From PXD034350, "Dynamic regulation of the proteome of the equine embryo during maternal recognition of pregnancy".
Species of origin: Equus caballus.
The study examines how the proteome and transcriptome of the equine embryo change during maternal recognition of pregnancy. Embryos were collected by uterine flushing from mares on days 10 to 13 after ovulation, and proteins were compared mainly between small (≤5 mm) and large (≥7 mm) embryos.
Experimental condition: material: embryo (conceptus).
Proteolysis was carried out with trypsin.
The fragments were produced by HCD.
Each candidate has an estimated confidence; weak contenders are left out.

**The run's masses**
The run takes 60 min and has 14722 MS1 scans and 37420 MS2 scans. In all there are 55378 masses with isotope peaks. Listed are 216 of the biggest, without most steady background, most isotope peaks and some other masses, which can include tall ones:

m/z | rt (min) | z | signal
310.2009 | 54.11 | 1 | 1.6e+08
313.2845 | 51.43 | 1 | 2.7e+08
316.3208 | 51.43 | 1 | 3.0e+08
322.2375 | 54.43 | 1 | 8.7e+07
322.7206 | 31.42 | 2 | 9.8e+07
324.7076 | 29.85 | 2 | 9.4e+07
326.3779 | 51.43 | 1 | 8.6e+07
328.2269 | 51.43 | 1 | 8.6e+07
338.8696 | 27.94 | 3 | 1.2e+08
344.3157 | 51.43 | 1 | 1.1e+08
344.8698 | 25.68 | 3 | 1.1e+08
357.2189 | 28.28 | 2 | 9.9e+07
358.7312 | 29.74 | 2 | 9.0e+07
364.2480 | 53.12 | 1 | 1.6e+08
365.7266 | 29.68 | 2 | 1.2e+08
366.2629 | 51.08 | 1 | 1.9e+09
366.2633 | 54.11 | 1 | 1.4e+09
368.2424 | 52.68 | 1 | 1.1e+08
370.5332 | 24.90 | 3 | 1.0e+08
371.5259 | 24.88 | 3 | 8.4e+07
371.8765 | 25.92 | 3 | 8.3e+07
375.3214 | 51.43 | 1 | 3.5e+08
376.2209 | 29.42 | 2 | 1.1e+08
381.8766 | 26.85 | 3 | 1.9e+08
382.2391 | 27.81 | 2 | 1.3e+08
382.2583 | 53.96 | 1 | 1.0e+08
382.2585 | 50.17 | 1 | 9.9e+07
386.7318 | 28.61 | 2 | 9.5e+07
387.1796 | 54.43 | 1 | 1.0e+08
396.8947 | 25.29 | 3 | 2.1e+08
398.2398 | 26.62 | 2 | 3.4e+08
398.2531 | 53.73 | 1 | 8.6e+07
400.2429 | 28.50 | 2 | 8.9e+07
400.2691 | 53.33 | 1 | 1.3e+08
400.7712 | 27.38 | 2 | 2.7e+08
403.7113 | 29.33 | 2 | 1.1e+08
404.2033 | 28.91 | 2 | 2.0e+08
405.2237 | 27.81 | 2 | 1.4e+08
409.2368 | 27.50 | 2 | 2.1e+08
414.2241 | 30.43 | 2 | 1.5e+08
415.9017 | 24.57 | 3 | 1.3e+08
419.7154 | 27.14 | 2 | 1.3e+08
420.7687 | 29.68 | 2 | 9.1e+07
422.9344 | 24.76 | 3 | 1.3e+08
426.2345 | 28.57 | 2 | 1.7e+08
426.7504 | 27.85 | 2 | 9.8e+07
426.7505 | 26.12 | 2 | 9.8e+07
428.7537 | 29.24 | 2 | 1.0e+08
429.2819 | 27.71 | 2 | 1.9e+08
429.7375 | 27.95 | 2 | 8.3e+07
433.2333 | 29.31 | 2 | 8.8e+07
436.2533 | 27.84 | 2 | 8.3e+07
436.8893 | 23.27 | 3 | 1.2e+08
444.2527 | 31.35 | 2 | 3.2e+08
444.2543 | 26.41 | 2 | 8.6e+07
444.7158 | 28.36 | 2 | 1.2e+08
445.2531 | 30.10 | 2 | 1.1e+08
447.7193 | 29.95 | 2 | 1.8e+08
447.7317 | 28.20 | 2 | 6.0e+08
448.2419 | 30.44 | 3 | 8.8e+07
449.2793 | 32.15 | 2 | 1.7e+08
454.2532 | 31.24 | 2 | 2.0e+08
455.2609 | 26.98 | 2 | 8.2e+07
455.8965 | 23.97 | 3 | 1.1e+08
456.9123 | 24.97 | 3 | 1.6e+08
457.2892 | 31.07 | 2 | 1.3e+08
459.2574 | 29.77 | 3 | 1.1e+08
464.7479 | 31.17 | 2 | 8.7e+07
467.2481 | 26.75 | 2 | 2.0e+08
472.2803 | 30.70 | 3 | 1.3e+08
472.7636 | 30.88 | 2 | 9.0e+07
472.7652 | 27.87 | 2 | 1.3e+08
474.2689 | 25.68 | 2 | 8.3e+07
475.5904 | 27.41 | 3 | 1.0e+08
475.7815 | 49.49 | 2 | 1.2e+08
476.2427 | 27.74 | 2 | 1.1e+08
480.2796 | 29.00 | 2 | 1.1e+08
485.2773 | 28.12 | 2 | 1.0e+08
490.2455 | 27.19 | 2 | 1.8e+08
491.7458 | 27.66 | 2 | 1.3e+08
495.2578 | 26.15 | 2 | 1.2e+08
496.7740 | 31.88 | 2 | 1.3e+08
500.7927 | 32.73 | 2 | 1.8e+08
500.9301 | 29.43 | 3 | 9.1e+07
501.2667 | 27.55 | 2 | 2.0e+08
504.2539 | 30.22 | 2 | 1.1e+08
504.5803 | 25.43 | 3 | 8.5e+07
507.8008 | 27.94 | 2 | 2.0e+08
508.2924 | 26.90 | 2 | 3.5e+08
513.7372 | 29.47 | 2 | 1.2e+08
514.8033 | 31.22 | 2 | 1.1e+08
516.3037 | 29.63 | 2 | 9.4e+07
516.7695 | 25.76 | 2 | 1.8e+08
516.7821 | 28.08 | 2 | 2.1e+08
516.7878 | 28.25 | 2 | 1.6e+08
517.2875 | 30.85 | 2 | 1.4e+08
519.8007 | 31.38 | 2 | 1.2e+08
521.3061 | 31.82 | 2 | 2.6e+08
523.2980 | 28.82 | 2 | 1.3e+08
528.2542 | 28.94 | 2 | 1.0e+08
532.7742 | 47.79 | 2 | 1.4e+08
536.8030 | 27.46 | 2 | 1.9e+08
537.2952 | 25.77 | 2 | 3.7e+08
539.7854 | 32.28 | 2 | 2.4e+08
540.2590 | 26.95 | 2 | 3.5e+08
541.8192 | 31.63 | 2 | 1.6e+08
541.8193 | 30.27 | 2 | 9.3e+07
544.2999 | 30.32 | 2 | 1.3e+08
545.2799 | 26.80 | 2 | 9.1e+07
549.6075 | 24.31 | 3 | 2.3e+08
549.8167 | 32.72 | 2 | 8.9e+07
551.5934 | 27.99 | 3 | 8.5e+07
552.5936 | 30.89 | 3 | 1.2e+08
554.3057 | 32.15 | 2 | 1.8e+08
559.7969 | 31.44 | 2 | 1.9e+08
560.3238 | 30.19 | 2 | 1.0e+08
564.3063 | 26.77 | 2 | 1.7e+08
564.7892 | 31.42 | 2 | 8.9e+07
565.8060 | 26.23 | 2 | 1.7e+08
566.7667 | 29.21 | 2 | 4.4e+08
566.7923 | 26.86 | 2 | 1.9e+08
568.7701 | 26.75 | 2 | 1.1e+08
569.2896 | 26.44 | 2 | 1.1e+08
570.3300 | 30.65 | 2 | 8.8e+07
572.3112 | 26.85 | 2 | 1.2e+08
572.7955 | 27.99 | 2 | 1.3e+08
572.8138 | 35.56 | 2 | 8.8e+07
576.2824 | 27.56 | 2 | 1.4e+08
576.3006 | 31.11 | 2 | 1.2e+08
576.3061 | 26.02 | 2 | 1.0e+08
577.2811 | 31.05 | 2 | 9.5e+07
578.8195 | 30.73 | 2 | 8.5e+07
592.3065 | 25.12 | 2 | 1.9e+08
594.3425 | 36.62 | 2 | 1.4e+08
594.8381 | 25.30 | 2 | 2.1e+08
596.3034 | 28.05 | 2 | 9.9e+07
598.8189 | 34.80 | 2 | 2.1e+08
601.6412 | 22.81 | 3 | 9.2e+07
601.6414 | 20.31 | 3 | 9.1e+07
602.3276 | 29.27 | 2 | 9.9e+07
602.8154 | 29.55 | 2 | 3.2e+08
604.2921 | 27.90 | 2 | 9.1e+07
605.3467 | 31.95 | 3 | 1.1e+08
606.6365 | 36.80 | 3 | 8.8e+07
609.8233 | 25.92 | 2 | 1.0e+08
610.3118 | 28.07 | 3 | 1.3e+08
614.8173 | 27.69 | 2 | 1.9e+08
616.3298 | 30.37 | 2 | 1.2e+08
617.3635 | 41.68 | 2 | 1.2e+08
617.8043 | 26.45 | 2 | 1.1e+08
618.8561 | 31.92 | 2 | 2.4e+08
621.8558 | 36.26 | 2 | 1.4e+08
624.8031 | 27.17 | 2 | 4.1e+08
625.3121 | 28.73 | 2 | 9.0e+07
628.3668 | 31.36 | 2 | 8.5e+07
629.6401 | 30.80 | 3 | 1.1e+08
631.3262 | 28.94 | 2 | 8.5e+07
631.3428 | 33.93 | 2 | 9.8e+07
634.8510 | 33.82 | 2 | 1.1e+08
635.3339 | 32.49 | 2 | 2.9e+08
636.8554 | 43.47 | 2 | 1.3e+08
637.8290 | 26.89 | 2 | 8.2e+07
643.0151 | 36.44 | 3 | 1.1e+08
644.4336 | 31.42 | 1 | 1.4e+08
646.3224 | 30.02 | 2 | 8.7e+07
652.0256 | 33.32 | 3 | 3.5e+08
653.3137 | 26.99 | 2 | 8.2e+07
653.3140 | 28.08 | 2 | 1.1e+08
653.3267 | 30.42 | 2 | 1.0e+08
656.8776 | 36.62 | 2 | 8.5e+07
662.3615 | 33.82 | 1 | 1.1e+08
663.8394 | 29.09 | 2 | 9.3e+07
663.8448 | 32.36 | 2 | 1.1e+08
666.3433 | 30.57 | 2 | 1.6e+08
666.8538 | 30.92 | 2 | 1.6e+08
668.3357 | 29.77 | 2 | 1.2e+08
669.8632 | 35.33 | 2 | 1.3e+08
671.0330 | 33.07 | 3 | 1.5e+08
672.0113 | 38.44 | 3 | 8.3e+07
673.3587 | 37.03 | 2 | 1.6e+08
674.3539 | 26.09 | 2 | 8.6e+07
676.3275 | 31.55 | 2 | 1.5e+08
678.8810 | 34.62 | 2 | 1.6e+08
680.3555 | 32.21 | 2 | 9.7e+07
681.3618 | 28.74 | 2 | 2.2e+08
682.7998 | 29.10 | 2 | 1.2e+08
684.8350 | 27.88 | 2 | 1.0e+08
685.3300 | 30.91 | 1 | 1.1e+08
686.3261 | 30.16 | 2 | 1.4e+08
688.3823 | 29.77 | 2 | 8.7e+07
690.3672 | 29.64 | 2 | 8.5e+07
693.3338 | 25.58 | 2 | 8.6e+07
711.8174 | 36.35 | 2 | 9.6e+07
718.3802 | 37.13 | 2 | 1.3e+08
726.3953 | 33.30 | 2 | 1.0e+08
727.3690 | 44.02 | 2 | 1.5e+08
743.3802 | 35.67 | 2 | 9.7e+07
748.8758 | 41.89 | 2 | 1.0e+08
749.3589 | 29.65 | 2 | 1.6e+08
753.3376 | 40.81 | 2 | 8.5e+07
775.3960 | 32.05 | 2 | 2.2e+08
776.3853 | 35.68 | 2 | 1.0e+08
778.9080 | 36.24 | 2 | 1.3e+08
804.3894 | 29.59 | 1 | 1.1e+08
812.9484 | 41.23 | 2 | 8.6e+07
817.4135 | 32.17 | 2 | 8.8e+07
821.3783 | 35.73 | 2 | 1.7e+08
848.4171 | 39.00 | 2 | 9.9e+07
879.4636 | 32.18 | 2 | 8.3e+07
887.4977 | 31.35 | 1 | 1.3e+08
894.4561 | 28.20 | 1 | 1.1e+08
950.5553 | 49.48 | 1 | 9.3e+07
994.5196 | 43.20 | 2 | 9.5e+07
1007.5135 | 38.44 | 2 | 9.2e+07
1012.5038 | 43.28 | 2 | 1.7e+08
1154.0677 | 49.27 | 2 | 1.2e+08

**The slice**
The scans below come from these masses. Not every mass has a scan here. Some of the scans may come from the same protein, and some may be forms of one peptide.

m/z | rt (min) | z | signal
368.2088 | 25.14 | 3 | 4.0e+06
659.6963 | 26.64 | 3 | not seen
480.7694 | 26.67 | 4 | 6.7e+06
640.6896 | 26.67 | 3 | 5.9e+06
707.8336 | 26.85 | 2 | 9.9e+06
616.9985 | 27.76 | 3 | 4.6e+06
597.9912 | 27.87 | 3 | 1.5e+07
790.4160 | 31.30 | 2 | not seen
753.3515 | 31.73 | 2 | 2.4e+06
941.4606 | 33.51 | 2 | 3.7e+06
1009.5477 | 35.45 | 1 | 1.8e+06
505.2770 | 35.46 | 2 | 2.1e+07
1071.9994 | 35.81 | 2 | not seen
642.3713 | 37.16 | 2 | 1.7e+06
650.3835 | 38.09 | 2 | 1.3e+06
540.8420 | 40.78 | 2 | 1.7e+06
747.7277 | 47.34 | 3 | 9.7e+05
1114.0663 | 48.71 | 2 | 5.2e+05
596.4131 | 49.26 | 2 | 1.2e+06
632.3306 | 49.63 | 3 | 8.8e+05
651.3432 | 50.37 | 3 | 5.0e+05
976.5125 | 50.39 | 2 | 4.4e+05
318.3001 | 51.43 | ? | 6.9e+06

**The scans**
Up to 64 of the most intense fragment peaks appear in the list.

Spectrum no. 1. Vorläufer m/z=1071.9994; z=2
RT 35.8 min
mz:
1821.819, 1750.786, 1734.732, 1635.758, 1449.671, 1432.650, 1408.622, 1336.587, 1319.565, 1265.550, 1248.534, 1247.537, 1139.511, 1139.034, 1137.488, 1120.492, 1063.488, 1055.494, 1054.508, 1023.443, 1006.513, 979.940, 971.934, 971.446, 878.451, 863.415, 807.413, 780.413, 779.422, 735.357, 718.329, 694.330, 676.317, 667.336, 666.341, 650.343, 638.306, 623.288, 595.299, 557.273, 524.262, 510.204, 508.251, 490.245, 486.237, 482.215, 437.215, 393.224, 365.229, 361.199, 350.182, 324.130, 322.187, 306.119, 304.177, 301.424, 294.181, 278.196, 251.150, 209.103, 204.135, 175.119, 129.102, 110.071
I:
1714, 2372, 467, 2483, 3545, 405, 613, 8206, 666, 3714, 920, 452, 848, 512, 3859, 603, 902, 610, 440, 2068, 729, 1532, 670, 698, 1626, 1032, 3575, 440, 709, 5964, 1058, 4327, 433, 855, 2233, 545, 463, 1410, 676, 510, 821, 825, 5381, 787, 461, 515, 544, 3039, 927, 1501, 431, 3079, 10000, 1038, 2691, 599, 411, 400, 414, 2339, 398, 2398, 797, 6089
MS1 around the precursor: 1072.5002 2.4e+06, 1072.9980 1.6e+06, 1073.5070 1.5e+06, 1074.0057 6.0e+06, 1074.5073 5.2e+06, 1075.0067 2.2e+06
Peak annotations:
* 175.119 = y1 +R
* 361.199 = y2 +W
* 524.262 = y3 +Y
* 638.306 = y4 +N
* 735.357 = y5 +P
* 863.415 = y6 +Q
* 1023.443 = y7 +C[+57.0215]
* 1137.488 = y8 +N
* 1265.550 = y9 +Q
* 1336.587 = y10 +A
* 1449.671 = y11 +L
* 1635.758 = y12 +W
* 1750.786 = y13 +D
* 1821.819 = y14 +A
* 979.940 = y15++ +H
* 322.187 = b3 +ALH
* 393.224 = b4 +A
* 508.251 = b5 +D
* 694.330 = b6 +W
* 807.413 = b7 +L
* 878.451 = b8 +A
* 1006.513 = b9 +Q
* 718.329 = y5-NH3
* 1248.534 = y9-NH3
* 1319.565 = y10-NH3
* 1432.650 = y11-NH3
* 304.177 = b3-H2O
* 490.245 = b5-H2O
* 676.317 = b6-H2O
* 365.229 = a4
* 779.422 = a7
* 1063.488 = parent-NH3++
* 209.103 = internal HA
* 251.150 = internal LH
* 324.130 = internal HAD
* 437.215 = internal LHAD
* 486.237 = internal ADWL
* 110.071 = imm(H)
Peptide candidates:
* ALHADWLAQNC[+57.0215]QPNYWR: 0.99
Protein: N(4)-(Beta-N-acetylglucosaminyl)-L-asparaginase (AGA, A0A5F5PLI4)

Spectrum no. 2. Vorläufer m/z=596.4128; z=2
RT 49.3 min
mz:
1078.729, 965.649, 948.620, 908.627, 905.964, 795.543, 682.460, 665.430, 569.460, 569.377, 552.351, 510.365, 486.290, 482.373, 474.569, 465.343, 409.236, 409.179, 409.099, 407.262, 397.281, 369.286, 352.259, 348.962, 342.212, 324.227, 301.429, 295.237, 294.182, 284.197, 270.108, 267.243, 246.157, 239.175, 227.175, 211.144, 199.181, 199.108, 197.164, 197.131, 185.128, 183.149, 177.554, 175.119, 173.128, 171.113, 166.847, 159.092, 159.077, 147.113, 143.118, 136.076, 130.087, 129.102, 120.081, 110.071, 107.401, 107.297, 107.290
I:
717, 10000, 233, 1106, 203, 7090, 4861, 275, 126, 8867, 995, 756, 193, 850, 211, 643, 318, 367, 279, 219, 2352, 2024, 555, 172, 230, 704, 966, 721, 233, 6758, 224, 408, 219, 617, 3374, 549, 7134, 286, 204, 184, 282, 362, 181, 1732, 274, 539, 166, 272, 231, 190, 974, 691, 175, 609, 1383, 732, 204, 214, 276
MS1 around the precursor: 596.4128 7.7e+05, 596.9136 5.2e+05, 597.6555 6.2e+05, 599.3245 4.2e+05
Peak annotations:
* 175.119 = y1 +R
* 246.157 = y2 +A
* 569.377 = y5 +PLL
* 682.460 = y6 +L
* 795.543 = y7 +L
* 908.627 = y8 +L
* 965.649 = y9 +G
* 1078.729 = y10 +L
* 227.175 = b2 +LL
* 284.197 = b3 +G
* 397.281 = b4 +L
* 510.365 = b5 +L
* 342.212 = y3-NH3
* 552.351 = y5-NH3
* 665.430 = y6-NH3
* 948.620 = y9-NH3
* 199.181 = a2
* 369.286 = a4
* 482.373 = a5
* 143.118 = internal LG-CO
* 171.113 = internal LG
* 183.149 = internal LP-CO
* 185.128 = internal LA
* 211.144 = internal LP
* 324.227 = internal LLP
Peptide candidates:
* LLGLLLPLLAR: 0.99
Protein: Importin 4 (IPO4, F6Q4X9)

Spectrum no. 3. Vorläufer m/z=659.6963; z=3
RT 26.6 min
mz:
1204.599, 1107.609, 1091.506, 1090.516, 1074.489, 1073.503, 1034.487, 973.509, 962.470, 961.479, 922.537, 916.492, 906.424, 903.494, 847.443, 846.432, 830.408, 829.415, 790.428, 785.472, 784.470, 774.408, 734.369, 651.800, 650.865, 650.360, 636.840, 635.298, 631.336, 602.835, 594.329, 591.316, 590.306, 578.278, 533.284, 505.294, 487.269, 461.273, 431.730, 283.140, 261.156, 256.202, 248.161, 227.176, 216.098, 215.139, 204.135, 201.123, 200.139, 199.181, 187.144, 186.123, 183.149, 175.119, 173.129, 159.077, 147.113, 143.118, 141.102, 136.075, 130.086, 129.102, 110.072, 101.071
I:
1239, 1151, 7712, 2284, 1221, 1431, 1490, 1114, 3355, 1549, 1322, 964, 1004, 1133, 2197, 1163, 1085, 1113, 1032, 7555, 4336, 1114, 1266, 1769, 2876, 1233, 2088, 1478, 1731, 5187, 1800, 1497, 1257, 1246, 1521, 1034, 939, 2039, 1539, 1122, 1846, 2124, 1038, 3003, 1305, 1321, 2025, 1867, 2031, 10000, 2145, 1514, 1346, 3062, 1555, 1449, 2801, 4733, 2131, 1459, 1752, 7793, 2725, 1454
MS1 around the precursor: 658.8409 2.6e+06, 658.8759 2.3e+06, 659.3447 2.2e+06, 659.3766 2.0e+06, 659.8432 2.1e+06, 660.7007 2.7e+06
Peak annotations:
* 147.113 = y1 +K
* 248.161 = y2 +T
* 578.278 = y6
* 790.428 = y8 +LV
* 973.509 = b8
* 487.269 = b8++
* 594.329 = b10++ +TL
* 650.865 = b11++ +L
* 129.102 = y1-H2O
* 130.086 = y1-NH3
* 591.316 = y11-NH3++
* 916.492 = y17-NH3++
* 110.072 = imm(H)
Peptide candidates:
* KVLEHTAH[+57.0215]TLLVGDSATK: 0.10
* KVLEH[+57.0215]TAHTLLVGDSATK: 0.10
* KVLE[+57.0215]HTAHTLLVGDSATK: 0.05
The fragments leave the site open.
Protein: N(4)-(Beta-N-acetylglucosaminyl)-L-asparaginase (AGA, A0A5F5PLI4), if the peptide is right

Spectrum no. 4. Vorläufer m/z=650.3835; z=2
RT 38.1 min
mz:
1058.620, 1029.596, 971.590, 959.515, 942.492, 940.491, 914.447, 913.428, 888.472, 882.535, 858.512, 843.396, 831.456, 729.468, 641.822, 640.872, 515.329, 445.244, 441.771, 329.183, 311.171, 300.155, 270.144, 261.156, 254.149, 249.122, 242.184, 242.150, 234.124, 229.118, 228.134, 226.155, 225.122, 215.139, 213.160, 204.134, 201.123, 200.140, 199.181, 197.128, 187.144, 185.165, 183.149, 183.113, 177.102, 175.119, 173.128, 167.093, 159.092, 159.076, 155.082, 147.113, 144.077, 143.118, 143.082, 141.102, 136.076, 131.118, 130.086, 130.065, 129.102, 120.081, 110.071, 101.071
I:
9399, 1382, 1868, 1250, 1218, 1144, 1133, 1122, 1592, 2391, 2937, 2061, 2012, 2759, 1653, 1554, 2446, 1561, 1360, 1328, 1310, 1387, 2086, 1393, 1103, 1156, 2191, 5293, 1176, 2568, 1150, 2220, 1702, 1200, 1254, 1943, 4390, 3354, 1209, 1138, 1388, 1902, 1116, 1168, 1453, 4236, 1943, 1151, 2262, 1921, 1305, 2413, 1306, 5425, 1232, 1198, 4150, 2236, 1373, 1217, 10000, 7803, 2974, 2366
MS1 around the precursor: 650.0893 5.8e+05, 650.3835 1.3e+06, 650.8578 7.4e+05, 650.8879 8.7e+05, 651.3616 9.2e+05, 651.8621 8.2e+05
Peak annotations:
* 175.119 = y1 +R
* 515.329 = y5
* 729.468 = y7 +TL
* 858.512 = y8 +E
* 971.590 = y9 +L
* 1058.620 = y10 +S
* 242.150 = b2 +IQ
* 329.183 = b3 +S
* 225.122 = b2-NH3
* 311.171 = b3-H2O
* 101.071 = imm(Q)
Peptide candidates:
* IQSLETLGVLAR: 0.95
Protein: Importin 4 (IPO4, F6Q4X9)

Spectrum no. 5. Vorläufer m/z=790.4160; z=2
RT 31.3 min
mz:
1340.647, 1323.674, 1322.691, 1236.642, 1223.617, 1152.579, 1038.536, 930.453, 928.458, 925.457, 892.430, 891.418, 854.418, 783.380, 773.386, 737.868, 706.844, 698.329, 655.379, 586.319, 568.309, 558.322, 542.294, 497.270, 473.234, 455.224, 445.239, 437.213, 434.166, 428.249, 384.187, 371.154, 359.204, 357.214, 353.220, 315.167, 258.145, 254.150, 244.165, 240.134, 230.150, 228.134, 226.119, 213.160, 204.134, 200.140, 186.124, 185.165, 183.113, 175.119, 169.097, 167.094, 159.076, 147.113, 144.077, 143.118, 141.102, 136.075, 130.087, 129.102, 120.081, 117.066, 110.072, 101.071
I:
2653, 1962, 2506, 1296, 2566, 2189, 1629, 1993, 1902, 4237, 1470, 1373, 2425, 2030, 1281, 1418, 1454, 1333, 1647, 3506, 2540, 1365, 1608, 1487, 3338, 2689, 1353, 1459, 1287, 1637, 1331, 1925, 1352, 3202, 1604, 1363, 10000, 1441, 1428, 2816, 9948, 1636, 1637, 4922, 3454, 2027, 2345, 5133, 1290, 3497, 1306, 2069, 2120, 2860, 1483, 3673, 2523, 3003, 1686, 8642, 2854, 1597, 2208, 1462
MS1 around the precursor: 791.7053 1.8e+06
Peak annotations:
* 147.113 = y1 +K
* 783.380 = y6
* 854.418 = y7 +A
* 925.457 = y8 +A
* 1038.536 = y9 +L
* 1152.579 = y10 +N
* 1223.617 = y11 +A
* 1322.691 = y12 +V
* 258.145 = b2 +[+57.0215]-SL
* 357.214 = b3 +V
* 428.249 = b4 +A
* 542.294 = b5 +N
* 655.379 = b6 +L
* 129.102 = y1-H2O
* 130.087 = y1-NH3
* 240.134 = b2-H2O
* 117.066 = a1
* 230.150 = a2
* 136.075 = imm(Y)
Peptide candidates:
* [+57.0215]-SLVANLAAANC[+57.0215]YKK: 0.70
Protein: Adenosine kinase (ADK, A0A9L0RCJ9), if the peptide is right

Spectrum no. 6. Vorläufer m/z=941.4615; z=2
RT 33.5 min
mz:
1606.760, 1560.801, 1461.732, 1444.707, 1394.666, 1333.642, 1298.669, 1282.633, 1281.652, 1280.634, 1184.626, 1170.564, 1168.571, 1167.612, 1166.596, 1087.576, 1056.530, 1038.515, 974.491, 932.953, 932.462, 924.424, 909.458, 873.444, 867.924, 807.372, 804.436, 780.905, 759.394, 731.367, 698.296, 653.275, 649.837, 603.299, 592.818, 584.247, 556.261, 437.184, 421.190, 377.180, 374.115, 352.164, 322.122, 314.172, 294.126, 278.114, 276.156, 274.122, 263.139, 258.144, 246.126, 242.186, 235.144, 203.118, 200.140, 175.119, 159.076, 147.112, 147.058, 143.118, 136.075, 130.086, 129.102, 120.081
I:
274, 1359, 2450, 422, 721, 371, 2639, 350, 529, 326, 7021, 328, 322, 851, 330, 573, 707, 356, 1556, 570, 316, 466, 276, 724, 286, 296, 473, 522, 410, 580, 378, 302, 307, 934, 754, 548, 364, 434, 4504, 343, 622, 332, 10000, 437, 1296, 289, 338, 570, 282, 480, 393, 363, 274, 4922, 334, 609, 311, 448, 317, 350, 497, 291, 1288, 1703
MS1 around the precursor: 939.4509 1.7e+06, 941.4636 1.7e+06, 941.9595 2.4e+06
Peak annotations:
* 147.112 = y1 +K
* 276.156 = y2 +E
* 603.299 = y5 +PTE
* 759.394 = y6 +R
* 873.444 = y7 +N
* 974.491 = y8 +T
* 1087.576 = y9 +L
* 1184.626 = y10 +P
* 592.818 = y10++
* 1298.669 = y11 +N
* 649.837 = y11++
* 1461.732 = y12 +Y
* 731.367 = y12++
* 1560.801 = y13 +V
* 780.905 = y13++
* 322.122 = b2 +[+43.0058]-FM
* 421.190 = b3 +V
* 584.247 = b4 +Y
* 698.296 = b5 +N
* 1606.760 = b13
* 129.102 = y1-H2O
* 130.086 = y1-NH3
* 258.144 = y2-H2O
* 1167.612 = y10-NH3
* 1281.652 = y11-NH3
* 1444.707 = y12-NH3
* 294.126 = a2
* 556.261 = a4
* 932.462 = parent-H2O++
* 932.953 = parent-NH3++
* 235.144 = internal VY-CO
* 263.139 = internal VY
* 278.114 = internal YN
* 377.180 = internal VYN
* 120.081 = imm(F)
* 136.075 = imm(Y)
Peptide candidates:
* [+43.0058]-FMVYNPLTNRPTEEK: 0.70
Protein: N(4)-(Beta-N-acetylglucosaminyl)-L-asparaginase (AGA, A0A5F5PLI4), if the peptide is right

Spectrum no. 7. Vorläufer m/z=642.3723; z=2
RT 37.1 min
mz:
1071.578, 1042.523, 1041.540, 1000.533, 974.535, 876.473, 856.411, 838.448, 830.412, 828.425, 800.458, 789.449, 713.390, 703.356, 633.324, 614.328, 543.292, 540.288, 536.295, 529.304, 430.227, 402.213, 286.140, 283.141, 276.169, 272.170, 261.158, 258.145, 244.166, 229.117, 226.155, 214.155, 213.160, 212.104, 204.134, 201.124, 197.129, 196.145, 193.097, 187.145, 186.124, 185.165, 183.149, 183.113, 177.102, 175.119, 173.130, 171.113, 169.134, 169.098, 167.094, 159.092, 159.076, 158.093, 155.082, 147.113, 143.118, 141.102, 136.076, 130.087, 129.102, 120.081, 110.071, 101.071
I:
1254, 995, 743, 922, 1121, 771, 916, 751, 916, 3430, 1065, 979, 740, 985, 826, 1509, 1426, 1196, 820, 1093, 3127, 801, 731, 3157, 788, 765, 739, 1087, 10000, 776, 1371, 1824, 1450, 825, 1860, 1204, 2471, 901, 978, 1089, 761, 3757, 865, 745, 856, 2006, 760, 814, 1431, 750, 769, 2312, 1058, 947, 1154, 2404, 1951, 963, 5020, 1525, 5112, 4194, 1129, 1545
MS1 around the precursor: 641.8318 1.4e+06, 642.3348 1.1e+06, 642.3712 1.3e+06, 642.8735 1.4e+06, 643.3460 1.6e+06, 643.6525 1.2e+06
Peak annotations:
* 147.113 = y1 +K
* 244.166 = y2 +P
* 529.304 = y5 +AVD
* 789.449 = y7 +FL
* 974.535 = y9 +GQ
* 1071.578 = y10 +P
* 536.295 = y10++
* 213.160 = b2 +IV
* 129.102 = y1-H2O
* 130.087 = y1-NH3
* 226.155 = y2-H2O
* 185.165 = a2
* 283.141 = internal PGQ
* 286.140 = internal AVD
* 543.292 = internal PGQFL
* 614.328 = internal PGQFLA
* 101.071 = imm(Q)
* 120.081 = imm(F)
Peptide candidates:
* IVPGQFLAVDPK: 0.85
Protein: Splicing factor 3B subunit 3 (SF3B3, F7BGG8)

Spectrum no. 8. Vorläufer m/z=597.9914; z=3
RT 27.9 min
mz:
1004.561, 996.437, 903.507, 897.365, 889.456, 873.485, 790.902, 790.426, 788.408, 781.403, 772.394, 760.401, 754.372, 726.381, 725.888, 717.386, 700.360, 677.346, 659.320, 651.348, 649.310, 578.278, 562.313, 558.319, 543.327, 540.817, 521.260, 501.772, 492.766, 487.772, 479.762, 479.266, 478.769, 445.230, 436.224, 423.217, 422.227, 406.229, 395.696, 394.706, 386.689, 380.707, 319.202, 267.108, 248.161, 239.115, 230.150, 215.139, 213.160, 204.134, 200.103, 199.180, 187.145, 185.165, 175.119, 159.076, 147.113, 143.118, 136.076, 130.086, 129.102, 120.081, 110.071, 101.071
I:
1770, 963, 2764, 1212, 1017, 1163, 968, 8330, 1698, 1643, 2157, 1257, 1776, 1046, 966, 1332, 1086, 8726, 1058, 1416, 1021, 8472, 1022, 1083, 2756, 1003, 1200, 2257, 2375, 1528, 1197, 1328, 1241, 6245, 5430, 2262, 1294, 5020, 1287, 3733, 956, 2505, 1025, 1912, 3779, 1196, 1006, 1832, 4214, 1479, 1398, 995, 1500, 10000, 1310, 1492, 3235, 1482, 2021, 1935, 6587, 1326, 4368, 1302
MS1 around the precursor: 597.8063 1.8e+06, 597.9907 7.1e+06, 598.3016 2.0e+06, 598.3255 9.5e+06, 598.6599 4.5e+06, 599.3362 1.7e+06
Peak annotations:
* 147.113 = y1 +K
* 248.161 = y2 +T
* 319.202 = y3 +A
* 406.229 = y4 +S
* 521.260 = y5 +D
* 578.278 = y6 +G
* 677.346 = y7 +V
* 790.426 = y8 +L
* 903.507 = y9 +L
* 1004.561 = y10 +T
* 725.888 = y14++
* 213.160 = b2 +VL
* 479.266 = b4 +EH
* 651.348 = b6 +TA
* 788.408 = b7 +H
* 394.706 = b7++
* 889.456 = b8 +T
* 445.230 = b8++
* 501.772 = b9++ +L
* 558.319 = b10++ +L
* 129.102 = y1-H2O
* 130.086 = y1-NH3
* 230.150 = y2-H2O
* 562.313 = y11-H2O++
* 781.403 = y15-H2O++
* 436.224 = b8-H2O++
* 492.766 = b9-H2O++
* 185.165 = a2
* 159.076 = internal SA
* 187.145 = internal TL-CO
* 215.139 = internal TL
* 239.115 = internal HT
* 267.108 = internal EH
* 110.071 = imm(H)
Peptide candidates:
* VLEHTAHTLLVGDSATK: 0.99
Protein: N(4)-(Beta-N-acetylglucosaminyl)-L-asparaginase (AGA, A0A5F5PLI4)

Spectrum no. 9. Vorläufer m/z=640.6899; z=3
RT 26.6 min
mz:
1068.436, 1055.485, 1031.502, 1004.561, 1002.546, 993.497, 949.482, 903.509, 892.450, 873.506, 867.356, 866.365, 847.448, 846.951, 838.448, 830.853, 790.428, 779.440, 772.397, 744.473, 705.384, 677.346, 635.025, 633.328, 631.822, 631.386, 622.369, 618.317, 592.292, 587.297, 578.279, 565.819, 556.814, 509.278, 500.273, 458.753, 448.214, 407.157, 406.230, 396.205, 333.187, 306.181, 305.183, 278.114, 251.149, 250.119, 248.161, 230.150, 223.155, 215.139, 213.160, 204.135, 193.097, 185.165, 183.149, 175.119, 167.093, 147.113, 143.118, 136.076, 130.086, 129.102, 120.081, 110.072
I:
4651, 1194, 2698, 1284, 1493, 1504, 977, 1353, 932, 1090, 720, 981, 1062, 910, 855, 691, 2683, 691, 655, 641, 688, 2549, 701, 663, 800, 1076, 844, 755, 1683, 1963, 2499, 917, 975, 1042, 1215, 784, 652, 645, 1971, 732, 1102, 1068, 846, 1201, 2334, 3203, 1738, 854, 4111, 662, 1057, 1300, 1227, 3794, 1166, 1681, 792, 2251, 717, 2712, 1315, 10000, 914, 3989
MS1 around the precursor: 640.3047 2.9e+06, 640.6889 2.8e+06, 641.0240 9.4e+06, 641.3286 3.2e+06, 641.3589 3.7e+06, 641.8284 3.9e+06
Relative to scan 8, this peptide measures about 128.10 Da heavier. Recurring here: that scan's y1, y2, y4, y6, y7, y8, y9 and y10. Shifted by that mass, divided by the ion's charge: scan 8's b6 to 779.440 (b7 here), b7++ to 458.753 (b8++ here), b8++ to 509.278 (b9++ here), b9++ to 565.819 (b10++ here), b10++ to 622.369 (b11++ here).
Peak annotations:
* 147.113 = y1 +K
* 248.161 = y2 +T
* 406.230 = y4 +SA
* 578.279 = y6 +GD
* 677.346 = y7 +V
* 790.428 = y8 +L
* 903.509 = y9 +L
* 1004.561 = y10 +T
* 846.951 = y16++
* 779.440 = b7
* 458.753 = b8++ +H
* 509.278 = b9++ +T
* 565.819 = b10++ +L
* 622.369 = b11++ +L
* 129.102 = y1-H2O
* 130.086 = y1-NH3
* 230.150 = y2-H2O
* 500.273 = b9-H2O++
* 556.814 = b10-H2O++
* 110.072 = imm(H)
* 847.448 = y16++ M+1
Peptide candidates:
* KVLEHTAHTLLVGDSATK: 0.99
Protein: N(4)-(Beta-N-acetylglucosaminyl)-L-asparaginase (AGA, A0A5F5PLI4)

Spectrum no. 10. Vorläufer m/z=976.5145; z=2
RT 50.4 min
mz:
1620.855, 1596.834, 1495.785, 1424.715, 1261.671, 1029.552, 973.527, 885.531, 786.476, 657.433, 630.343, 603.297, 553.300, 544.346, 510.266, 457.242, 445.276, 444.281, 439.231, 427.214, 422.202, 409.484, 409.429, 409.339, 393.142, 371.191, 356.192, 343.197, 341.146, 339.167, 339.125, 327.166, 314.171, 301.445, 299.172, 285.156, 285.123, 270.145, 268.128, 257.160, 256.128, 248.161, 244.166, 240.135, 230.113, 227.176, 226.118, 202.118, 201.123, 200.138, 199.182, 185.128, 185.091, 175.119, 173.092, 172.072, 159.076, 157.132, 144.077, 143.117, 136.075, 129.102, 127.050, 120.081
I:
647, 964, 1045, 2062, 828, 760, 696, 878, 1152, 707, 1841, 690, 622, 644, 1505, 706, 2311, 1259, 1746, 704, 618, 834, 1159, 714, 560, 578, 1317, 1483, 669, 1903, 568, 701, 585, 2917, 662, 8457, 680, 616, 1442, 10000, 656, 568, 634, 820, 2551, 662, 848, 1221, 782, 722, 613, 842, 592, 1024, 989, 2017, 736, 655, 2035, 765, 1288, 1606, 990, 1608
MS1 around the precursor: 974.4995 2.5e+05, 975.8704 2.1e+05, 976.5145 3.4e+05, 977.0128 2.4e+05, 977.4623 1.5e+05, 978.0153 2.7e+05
Peak annotations:
* 445.276 = y4
* 544.346 = y5 +V
* 657.433 = y6 +L
* 786.476 = y7 +E
* 885.531 = y8 +V
* 1261.671 = y11 +DNF
* 1424.715 = y12 +Y
* 1495.785 = y13 +A
* 1596.834 = y14 +T
* 172.072 = b1 +[+57.0215]-N
* 285.156 = b2 +L
* 356.192 = b3 +A
* 457.242 = b4 +T
* 129.102 = y1-H2O
* 268.128 = b2-NH3
* 339.167 = b3-NH3
* 439.231 = b4-H2O
* 510.266 = b5-H2O
* 144.077 = a1
* 257.160 = a2
* 157.132 = internal LA-CO
* 173.092 = internal AT
* 185.128 = internal LA
* 299.172 = internal ANL
* 393.142 = internal YDN
* 120.081 = imm(F)
* 136.075 = imm(Y)
Peptide candidates:
* [+57.0215]-NLATAYDNFVELVANLK: 0.85
Protein: Programmed cell death 6-interacting protein (PDCD6IP, A0A3Q2HWB5)

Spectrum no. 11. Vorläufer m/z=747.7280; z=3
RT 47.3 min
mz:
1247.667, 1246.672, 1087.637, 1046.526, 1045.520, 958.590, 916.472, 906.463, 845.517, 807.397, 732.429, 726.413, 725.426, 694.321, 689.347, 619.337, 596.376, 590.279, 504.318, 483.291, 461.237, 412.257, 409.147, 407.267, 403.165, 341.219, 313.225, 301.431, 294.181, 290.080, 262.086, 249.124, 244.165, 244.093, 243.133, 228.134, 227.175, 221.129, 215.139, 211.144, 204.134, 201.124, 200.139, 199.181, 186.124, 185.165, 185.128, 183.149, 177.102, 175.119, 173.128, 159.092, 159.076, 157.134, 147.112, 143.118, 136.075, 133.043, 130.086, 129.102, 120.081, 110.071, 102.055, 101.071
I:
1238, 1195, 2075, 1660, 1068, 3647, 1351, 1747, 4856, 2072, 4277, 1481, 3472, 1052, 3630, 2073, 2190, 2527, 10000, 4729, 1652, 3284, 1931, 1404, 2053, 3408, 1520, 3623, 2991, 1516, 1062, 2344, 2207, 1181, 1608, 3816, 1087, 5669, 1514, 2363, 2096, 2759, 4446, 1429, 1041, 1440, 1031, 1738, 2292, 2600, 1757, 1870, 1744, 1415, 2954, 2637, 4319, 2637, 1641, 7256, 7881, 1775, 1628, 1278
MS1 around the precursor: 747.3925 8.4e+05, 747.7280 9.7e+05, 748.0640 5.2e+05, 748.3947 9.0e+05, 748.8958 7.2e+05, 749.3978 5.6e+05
Peak annotations: nothing assigned
Peptide candidates: no confident match

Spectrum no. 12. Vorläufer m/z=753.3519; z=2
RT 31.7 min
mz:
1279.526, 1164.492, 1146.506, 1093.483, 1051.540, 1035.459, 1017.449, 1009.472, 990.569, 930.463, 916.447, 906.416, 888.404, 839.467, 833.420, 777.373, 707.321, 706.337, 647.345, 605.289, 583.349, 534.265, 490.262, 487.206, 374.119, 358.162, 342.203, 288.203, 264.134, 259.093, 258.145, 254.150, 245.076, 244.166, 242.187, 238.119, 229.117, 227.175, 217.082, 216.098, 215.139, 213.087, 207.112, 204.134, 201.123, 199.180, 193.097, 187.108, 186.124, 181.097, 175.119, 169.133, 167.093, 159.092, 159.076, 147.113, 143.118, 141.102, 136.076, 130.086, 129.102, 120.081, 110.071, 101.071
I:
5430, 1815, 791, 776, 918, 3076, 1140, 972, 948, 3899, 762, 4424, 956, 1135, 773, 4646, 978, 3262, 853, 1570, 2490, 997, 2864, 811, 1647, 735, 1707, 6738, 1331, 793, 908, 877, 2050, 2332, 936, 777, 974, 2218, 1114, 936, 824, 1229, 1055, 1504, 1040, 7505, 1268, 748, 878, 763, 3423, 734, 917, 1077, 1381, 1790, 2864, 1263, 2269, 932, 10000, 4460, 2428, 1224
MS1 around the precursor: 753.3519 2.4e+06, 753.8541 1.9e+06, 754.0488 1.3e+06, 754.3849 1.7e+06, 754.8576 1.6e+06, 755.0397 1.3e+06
Peak annotations:
* 175.119 = y1 +R
* 288.203 = y2 +L
* 490.262 = y4 +SD
* 605.289 = y5 +D
* 706.337 = y6 +T
* 777.373 = y7 +A
* 906.416 = y8 +E
* 1035.459 = y9 +E
* 1164.492 = y10 +E
* 1279.526 = y11 +D
* 227.175 = b2 +LL
* 342.203 = b3 +D
* 888.404 = y8-H2O
* 1017.449 = y9-H2O
* 199.180 = a2
* 201.123 = internal LD-CO
* 217.082 = internal TD
* 229.117 = internal LD
* 245.076 = internal DE
* 259.093 = internal EE
* 358.162 = internal LDE
* 374.119 = internal DEE
* 487.206 = internal LDEE
Peptide candidates:
* LLDEEEATDSDLR: 0.99
Protein: Programmed cell death 6-interacting protein (PDCD6IP, A0A3Q2HWB5)

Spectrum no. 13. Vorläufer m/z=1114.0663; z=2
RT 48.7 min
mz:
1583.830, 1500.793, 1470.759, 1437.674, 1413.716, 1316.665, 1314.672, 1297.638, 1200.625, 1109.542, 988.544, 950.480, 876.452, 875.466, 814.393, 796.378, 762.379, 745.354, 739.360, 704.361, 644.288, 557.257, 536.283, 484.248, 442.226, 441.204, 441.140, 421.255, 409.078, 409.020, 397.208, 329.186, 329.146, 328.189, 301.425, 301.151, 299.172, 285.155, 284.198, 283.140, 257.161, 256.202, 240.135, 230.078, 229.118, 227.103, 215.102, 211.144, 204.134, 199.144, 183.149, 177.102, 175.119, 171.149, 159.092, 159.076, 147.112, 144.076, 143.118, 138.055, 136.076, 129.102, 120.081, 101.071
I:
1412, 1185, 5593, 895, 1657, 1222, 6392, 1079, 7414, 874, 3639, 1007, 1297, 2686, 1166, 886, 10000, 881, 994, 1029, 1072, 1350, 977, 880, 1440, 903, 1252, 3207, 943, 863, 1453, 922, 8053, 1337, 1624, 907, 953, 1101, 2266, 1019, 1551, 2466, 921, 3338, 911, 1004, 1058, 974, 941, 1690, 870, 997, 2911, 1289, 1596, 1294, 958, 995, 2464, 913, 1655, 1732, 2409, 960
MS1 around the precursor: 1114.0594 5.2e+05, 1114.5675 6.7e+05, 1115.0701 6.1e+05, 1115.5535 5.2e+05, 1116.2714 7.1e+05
Peak annotations:
* 175.119 = y1 +R
* 421.255 = y3 +FV
* 536.283 = y4 +D
* 762.379 = y6 +PE
* 875.466 = y7 +L
* 988.544 = y8 +L
* 1200.625 = y10 +PD
* 1314.672 = y11 +N
* 1470.759 = y13 +GV
* 1583.830 = y14 +L
* 230.078 = b2 +ND
* 329.146 = b3 +V
* 442.226 = b4 +L
* 557.257 = b5 +D
* 644.288 = b6 +S
* 814.393 = b8 +LG
* 257.161 = y2-NH3
* 745.354 = y6-NH3
* 1297.638 = y11-NH3
* 739.360 = b7-H2O
* 796.378 = b8-H2O
* 301.151 = a3
* 183.149 = internal LP-CO
* 211.144 = internal LP
* 215.102 = internal DV
* 227.103 = internal PE
* 229.118 = internal LD
* 328.189 = internal DVL
* 120.081 = imm(F)
Peptide candidates:
* NDVLDSLGVNPDLLPEDFVR: 0.99
Protein: SUMO-activating enzyme subunit 1 (SAE1, A0A3Q2HCA3)

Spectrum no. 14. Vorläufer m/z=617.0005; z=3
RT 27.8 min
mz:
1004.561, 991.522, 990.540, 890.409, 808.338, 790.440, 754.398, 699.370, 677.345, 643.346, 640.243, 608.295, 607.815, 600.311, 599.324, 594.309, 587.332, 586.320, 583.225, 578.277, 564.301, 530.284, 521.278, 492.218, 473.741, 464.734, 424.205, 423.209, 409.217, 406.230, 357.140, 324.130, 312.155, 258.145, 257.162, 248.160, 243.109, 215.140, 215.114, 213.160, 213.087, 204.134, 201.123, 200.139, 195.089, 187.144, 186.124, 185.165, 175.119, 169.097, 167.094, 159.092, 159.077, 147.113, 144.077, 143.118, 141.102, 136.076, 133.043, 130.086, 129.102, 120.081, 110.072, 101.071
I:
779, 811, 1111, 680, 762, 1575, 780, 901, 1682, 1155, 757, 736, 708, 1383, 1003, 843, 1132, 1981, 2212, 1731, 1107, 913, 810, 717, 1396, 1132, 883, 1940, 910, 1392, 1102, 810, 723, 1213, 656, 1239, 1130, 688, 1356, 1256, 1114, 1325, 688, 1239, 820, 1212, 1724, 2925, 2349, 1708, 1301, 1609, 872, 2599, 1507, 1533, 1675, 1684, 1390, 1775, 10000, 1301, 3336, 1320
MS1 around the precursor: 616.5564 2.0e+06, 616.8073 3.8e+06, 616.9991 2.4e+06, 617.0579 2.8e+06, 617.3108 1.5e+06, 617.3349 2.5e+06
Peak annotations:
* 147.113 = y1 +K
* 248.160 = y2 +T
* 406.230 = y4 +SA
* 578.277 = y6 +GD
* 677.345 = y7 +V
* 1004.561 = y10 +TLL
* 754.398 = y14++
* 213.160 = b2 +VL
* 473.741 = b8++
* 530.284 = b9++ +L
* 129.102 = y1-H2O
* 130.086 = y1-NH3
* 464.734 = b8-H2O++
* 521.278 = b9-H2O++
* 185.165 = a2
* 409.217 = internal H[+57.0215]TL
* 110.072 = imm(H)
Peptide candidates:
* VLEHTAH[+57.0215]TLLVGDSATK: 0.35
* VLEH[+57.0215]TAHTLLVGDSATK: 0.35
The fragments leave the site open.
Protein: N(4)-(Beta-N-acetylglucosaminyl)-L-asparaginase (AGA, A0A5F5PLI4), if the peptide is right

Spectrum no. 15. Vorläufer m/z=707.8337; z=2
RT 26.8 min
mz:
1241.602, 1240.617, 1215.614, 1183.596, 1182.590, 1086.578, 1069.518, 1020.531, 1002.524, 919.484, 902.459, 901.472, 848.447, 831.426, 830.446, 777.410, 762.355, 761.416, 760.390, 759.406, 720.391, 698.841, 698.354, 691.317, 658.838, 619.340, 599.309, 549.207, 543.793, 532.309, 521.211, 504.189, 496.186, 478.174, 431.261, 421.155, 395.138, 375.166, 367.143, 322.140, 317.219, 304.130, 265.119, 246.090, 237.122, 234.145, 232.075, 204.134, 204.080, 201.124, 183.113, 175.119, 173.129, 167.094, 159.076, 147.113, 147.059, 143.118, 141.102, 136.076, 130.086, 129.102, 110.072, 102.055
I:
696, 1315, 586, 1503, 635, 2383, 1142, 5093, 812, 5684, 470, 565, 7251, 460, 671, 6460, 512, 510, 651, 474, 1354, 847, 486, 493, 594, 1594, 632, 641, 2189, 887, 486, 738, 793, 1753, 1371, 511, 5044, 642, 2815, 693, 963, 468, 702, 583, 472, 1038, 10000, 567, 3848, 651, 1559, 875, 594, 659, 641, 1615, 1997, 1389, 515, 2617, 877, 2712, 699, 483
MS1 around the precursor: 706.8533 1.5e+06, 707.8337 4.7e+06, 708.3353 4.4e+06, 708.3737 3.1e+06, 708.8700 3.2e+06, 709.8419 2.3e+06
Peak annotations:
* 147.113 = y1 +K
* 317.219 = y3 +GL
* 431.261 = y4 +N
* 532.309 = y5 +T
* 619.340 = y6 +S
* 720.391 = y7 +T
* 777.410 = y8 +G
* 848.447 = y9 +A
* 919.484 = y10 +A
* 1020.531 = y11 +T
* 1183.596 = y12 +Y
* 1240.617 = y13 +G
* 232.075 = b2 +[+43.0058]-MG
* 395.138 = b3 +Y
* 496.186 = b4 +T
* 129.102 = y1-H2O
* 130.086 = y1-NH3
* 759.406 = y8-H2O
* 760.390 = y8-NH3
* 831.426 = y9-NH3
* 901.472 = y10-H2O
* 902.459 = y10-NH3
* 1002.524 = y11-H2O
* 478.174 = b4-H2O
* 549.207 = b5-H2O
* 147.059 = a1
* 204.080 = a2
* 367.143 = a3
* 159.076 = internal GT
* 237.122 = internal YT-CO
* 265.119 = internal YT
* 304.130 = internal GYT-H2O
* 322.140 = internal GYT
* 136.076 = imm(Y)
Peptide candidates:
* [+43.0058]-MGYTAAGTSTNGLK: 0.90
Protein: N(4)-(Beta-N-acetylglucosaminyl)-L-asparaginase (AGA, A0A5F5PLI4)

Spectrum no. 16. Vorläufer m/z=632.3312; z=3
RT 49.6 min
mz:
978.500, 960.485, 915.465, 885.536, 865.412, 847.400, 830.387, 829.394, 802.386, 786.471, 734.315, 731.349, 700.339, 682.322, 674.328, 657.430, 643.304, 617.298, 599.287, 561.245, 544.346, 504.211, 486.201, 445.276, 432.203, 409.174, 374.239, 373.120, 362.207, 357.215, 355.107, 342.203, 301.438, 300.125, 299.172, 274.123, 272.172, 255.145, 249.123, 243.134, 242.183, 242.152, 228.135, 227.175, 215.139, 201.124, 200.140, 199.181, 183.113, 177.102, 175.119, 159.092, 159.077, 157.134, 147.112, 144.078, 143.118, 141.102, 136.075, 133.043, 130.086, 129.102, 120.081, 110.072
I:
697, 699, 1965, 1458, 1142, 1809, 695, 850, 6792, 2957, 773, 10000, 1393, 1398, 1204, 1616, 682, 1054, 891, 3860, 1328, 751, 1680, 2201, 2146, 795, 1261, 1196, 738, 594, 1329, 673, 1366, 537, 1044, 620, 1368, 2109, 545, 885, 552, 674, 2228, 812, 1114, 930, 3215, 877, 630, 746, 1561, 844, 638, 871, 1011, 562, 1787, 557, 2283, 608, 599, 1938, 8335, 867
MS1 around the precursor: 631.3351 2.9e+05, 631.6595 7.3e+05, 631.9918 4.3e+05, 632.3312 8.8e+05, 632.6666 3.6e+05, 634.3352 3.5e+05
Against scan 10, this peptide measures about 57.04 Da lighter. The peaks in common include that scan's y4, y5, y6, y7 and y8.
Peak annotations:
* 147.112 = y1 +K
* 374.239 = y3 +NL
* 445.276 = y4 +A
* 544.346 = y5 +V
* 657.430 = y6 +L
* 786.471 = y7 +E
* 885.536 = y8 +V
* 228.135 = b2 +NL
* 299.172 = b3 +A
* 129.102 = y1-H2O
* 130.086 = y1-NH3
* 357.215 = y3-NH3
* 617.298 = b6-NH3
* 200.140 = a2
* 215.139 = internal EL-CO
* 243.134 = internal EL
* 342.203 = internal VEL
* 120.081 = imm(F)
* 136.075 = imm(Y)
Peptide candidates:
* NLATAYDNFVELVANLK: 0.90
Protein: Programmed cell death 6-interacting protein (PDCD6IP, A0A3Q2HWB5)

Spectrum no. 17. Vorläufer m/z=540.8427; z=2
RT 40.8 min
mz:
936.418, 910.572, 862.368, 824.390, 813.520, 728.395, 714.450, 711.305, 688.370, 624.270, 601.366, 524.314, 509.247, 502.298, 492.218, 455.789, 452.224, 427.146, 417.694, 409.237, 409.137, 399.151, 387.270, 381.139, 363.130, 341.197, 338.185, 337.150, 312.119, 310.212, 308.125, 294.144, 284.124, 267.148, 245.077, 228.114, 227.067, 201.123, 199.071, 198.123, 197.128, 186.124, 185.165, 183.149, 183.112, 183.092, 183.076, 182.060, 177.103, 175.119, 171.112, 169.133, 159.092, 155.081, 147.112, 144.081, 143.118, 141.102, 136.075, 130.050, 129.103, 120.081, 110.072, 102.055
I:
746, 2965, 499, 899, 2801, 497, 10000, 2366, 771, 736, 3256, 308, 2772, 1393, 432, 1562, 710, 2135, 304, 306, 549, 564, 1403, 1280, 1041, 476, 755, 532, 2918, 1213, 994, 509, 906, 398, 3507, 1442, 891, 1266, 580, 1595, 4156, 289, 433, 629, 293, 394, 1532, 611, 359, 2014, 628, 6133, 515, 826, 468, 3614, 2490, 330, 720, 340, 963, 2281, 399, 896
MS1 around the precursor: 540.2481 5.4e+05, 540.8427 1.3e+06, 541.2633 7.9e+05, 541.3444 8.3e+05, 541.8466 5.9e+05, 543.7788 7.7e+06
Peak annotations:
* 175.119 = y1 +R
* 387.270 = y3 +VL
* 502.298 = y4 +D
* 601.366 = y5 +V
* 714.450 = y6 +L
* 813.520 = y7 +V
* 910.572 = y8 +P
* 455.789 = y8++
* 171.112 = b2 +AV
* 143.118 = a2
* 310.212 = internal PVL
Peptide candidates:
* AVPVLVDVLR: 0.99
Protein: Deoxyhypusine hydroxylase (DOHH, F6QI75)

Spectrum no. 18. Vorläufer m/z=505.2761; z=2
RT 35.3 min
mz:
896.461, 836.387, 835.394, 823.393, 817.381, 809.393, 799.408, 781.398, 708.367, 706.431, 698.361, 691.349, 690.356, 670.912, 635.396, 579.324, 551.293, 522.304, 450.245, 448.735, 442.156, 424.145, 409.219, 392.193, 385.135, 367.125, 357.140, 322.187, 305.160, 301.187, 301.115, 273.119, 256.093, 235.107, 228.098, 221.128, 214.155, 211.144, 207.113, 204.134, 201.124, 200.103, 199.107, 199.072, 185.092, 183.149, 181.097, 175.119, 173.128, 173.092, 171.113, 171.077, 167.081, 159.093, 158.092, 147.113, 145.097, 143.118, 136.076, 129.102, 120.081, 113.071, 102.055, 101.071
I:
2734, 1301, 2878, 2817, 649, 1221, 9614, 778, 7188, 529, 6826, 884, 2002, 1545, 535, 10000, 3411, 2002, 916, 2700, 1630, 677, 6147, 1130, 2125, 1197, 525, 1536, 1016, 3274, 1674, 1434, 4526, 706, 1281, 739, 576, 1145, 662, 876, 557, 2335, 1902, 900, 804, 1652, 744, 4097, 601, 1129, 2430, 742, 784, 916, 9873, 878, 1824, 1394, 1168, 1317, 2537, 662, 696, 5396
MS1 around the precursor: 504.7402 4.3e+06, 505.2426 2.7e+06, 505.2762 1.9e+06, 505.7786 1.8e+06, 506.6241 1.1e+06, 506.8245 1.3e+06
Peak annotations:
* 175.119 = y1 +R
* 322.187 = y2 +F
* 450.245 = y3 +Q
* 551.293 = y4 +T
* 698.361 = y5 +F
* 799.408 = y6 +T
* 896.461 = y7 +P
* 448.735 = y7++
* 211.144 = b2 +LP
* 158.092 = y1-NH3
* 305.160 = y2-NH3
* 781.398 = y6-H2O
* 183.149 = a2
* 101.071 = imm(Q)
* 120.081 = imm(F)
Peptide candidates:
* LPTFTQFR: 0.99
Protein: N(4)-(Beta-N-acetylglucosaminyl)-L-asparaginase (AGA, A0A5F5PLI4)

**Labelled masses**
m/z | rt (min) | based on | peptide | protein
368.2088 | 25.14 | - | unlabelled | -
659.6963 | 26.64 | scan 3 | KVLEHTAH[+57.0215]TLLVGDSATK (only a guess) | AGA, if the peptide is right
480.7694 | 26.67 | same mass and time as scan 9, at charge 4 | KVLEHTAHTLLVGDSATK | AGA
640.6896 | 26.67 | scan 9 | KVLEHTAHTLLVGDSATK | AGA
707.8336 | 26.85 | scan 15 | [+43.0058]-MGYTAAGTSTNGLK | AGA
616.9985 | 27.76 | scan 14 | VLEHTAH[+57.0215]TLLVGDSATK (only a guess) | AGA, if the peptide is right
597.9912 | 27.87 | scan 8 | VLEHTAHTLLVGDSATK | AGA
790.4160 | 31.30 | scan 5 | [+57.0215]-SLVANLAAANC[+57.0215]YKK (uncertain) | ADK, if the peptide is right
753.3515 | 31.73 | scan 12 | LLDEEEATDSDLR | PDCD6IP
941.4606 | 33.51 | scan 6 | [+43.0058]-FMVYNPLTNRPTEEK (uncertain) | AGA, if the peptide is right
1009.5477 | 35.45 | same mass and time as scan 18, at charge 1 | LPTFTQFR | AGA
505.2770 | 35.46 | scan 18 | LPTFTQFR | AGA
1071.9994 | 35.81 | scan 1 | ALHADWLAQNC[+57.0215]QPNYWR | AGA
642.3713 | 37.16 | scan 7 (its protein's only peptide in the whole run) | IVPGQFLAVDPK | SF3B3 (rests on one peptide)
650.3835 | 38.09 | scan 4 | IQSLETLGVLAR | IPO4
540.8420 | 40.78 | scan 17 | AVPVLVDVLR | DOHH
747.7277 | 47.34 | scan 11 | unlabelled | -
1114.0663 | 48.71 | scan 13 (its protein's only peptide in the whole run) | NDVLDSLGVNPDLLPEDFVR | SAE1 (rests on one peptide)
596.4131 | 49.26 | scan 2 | LLGLLLPLLAR | IPO4
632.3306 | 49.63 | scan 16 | NLATAYDNFVELVANLK | PDCD6IP
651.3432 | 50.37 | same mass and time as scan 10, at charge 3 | [+57.0215]-NLATAYDNFVELVANLK | PDCD6IP
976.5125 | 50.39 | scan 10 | [+57.0215]-NLATAYDNFVELVANLK | PDCD6IP
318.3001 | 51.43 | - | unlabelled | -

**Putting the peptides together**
- Scans 1, 8, 9, 15 and 18: 5 peptides of N(4)-(Beta-N-acetylglucosaminyl)-L-asparaginase (AGA, A0A5F5PLI4). These scans cover residues 117-134, 153-169, 215-228 and 320-327 of its 346 residues. Scans 3, 6 and 14 may belong here too.
- Scans 2 and 4: 2 peptides of Importin 4 (IPO4, F6Q4X9). These scans cover residues 514-525 and 911-921 of its 1051 residues.
- Scans 10, 12 and 16: 2 peptides of Programmed cell death 6-interacting protein (PDCD6IP, A0A3Q2HWB5). These scans cover residues 457-469 and 655-671 of its 907 residues.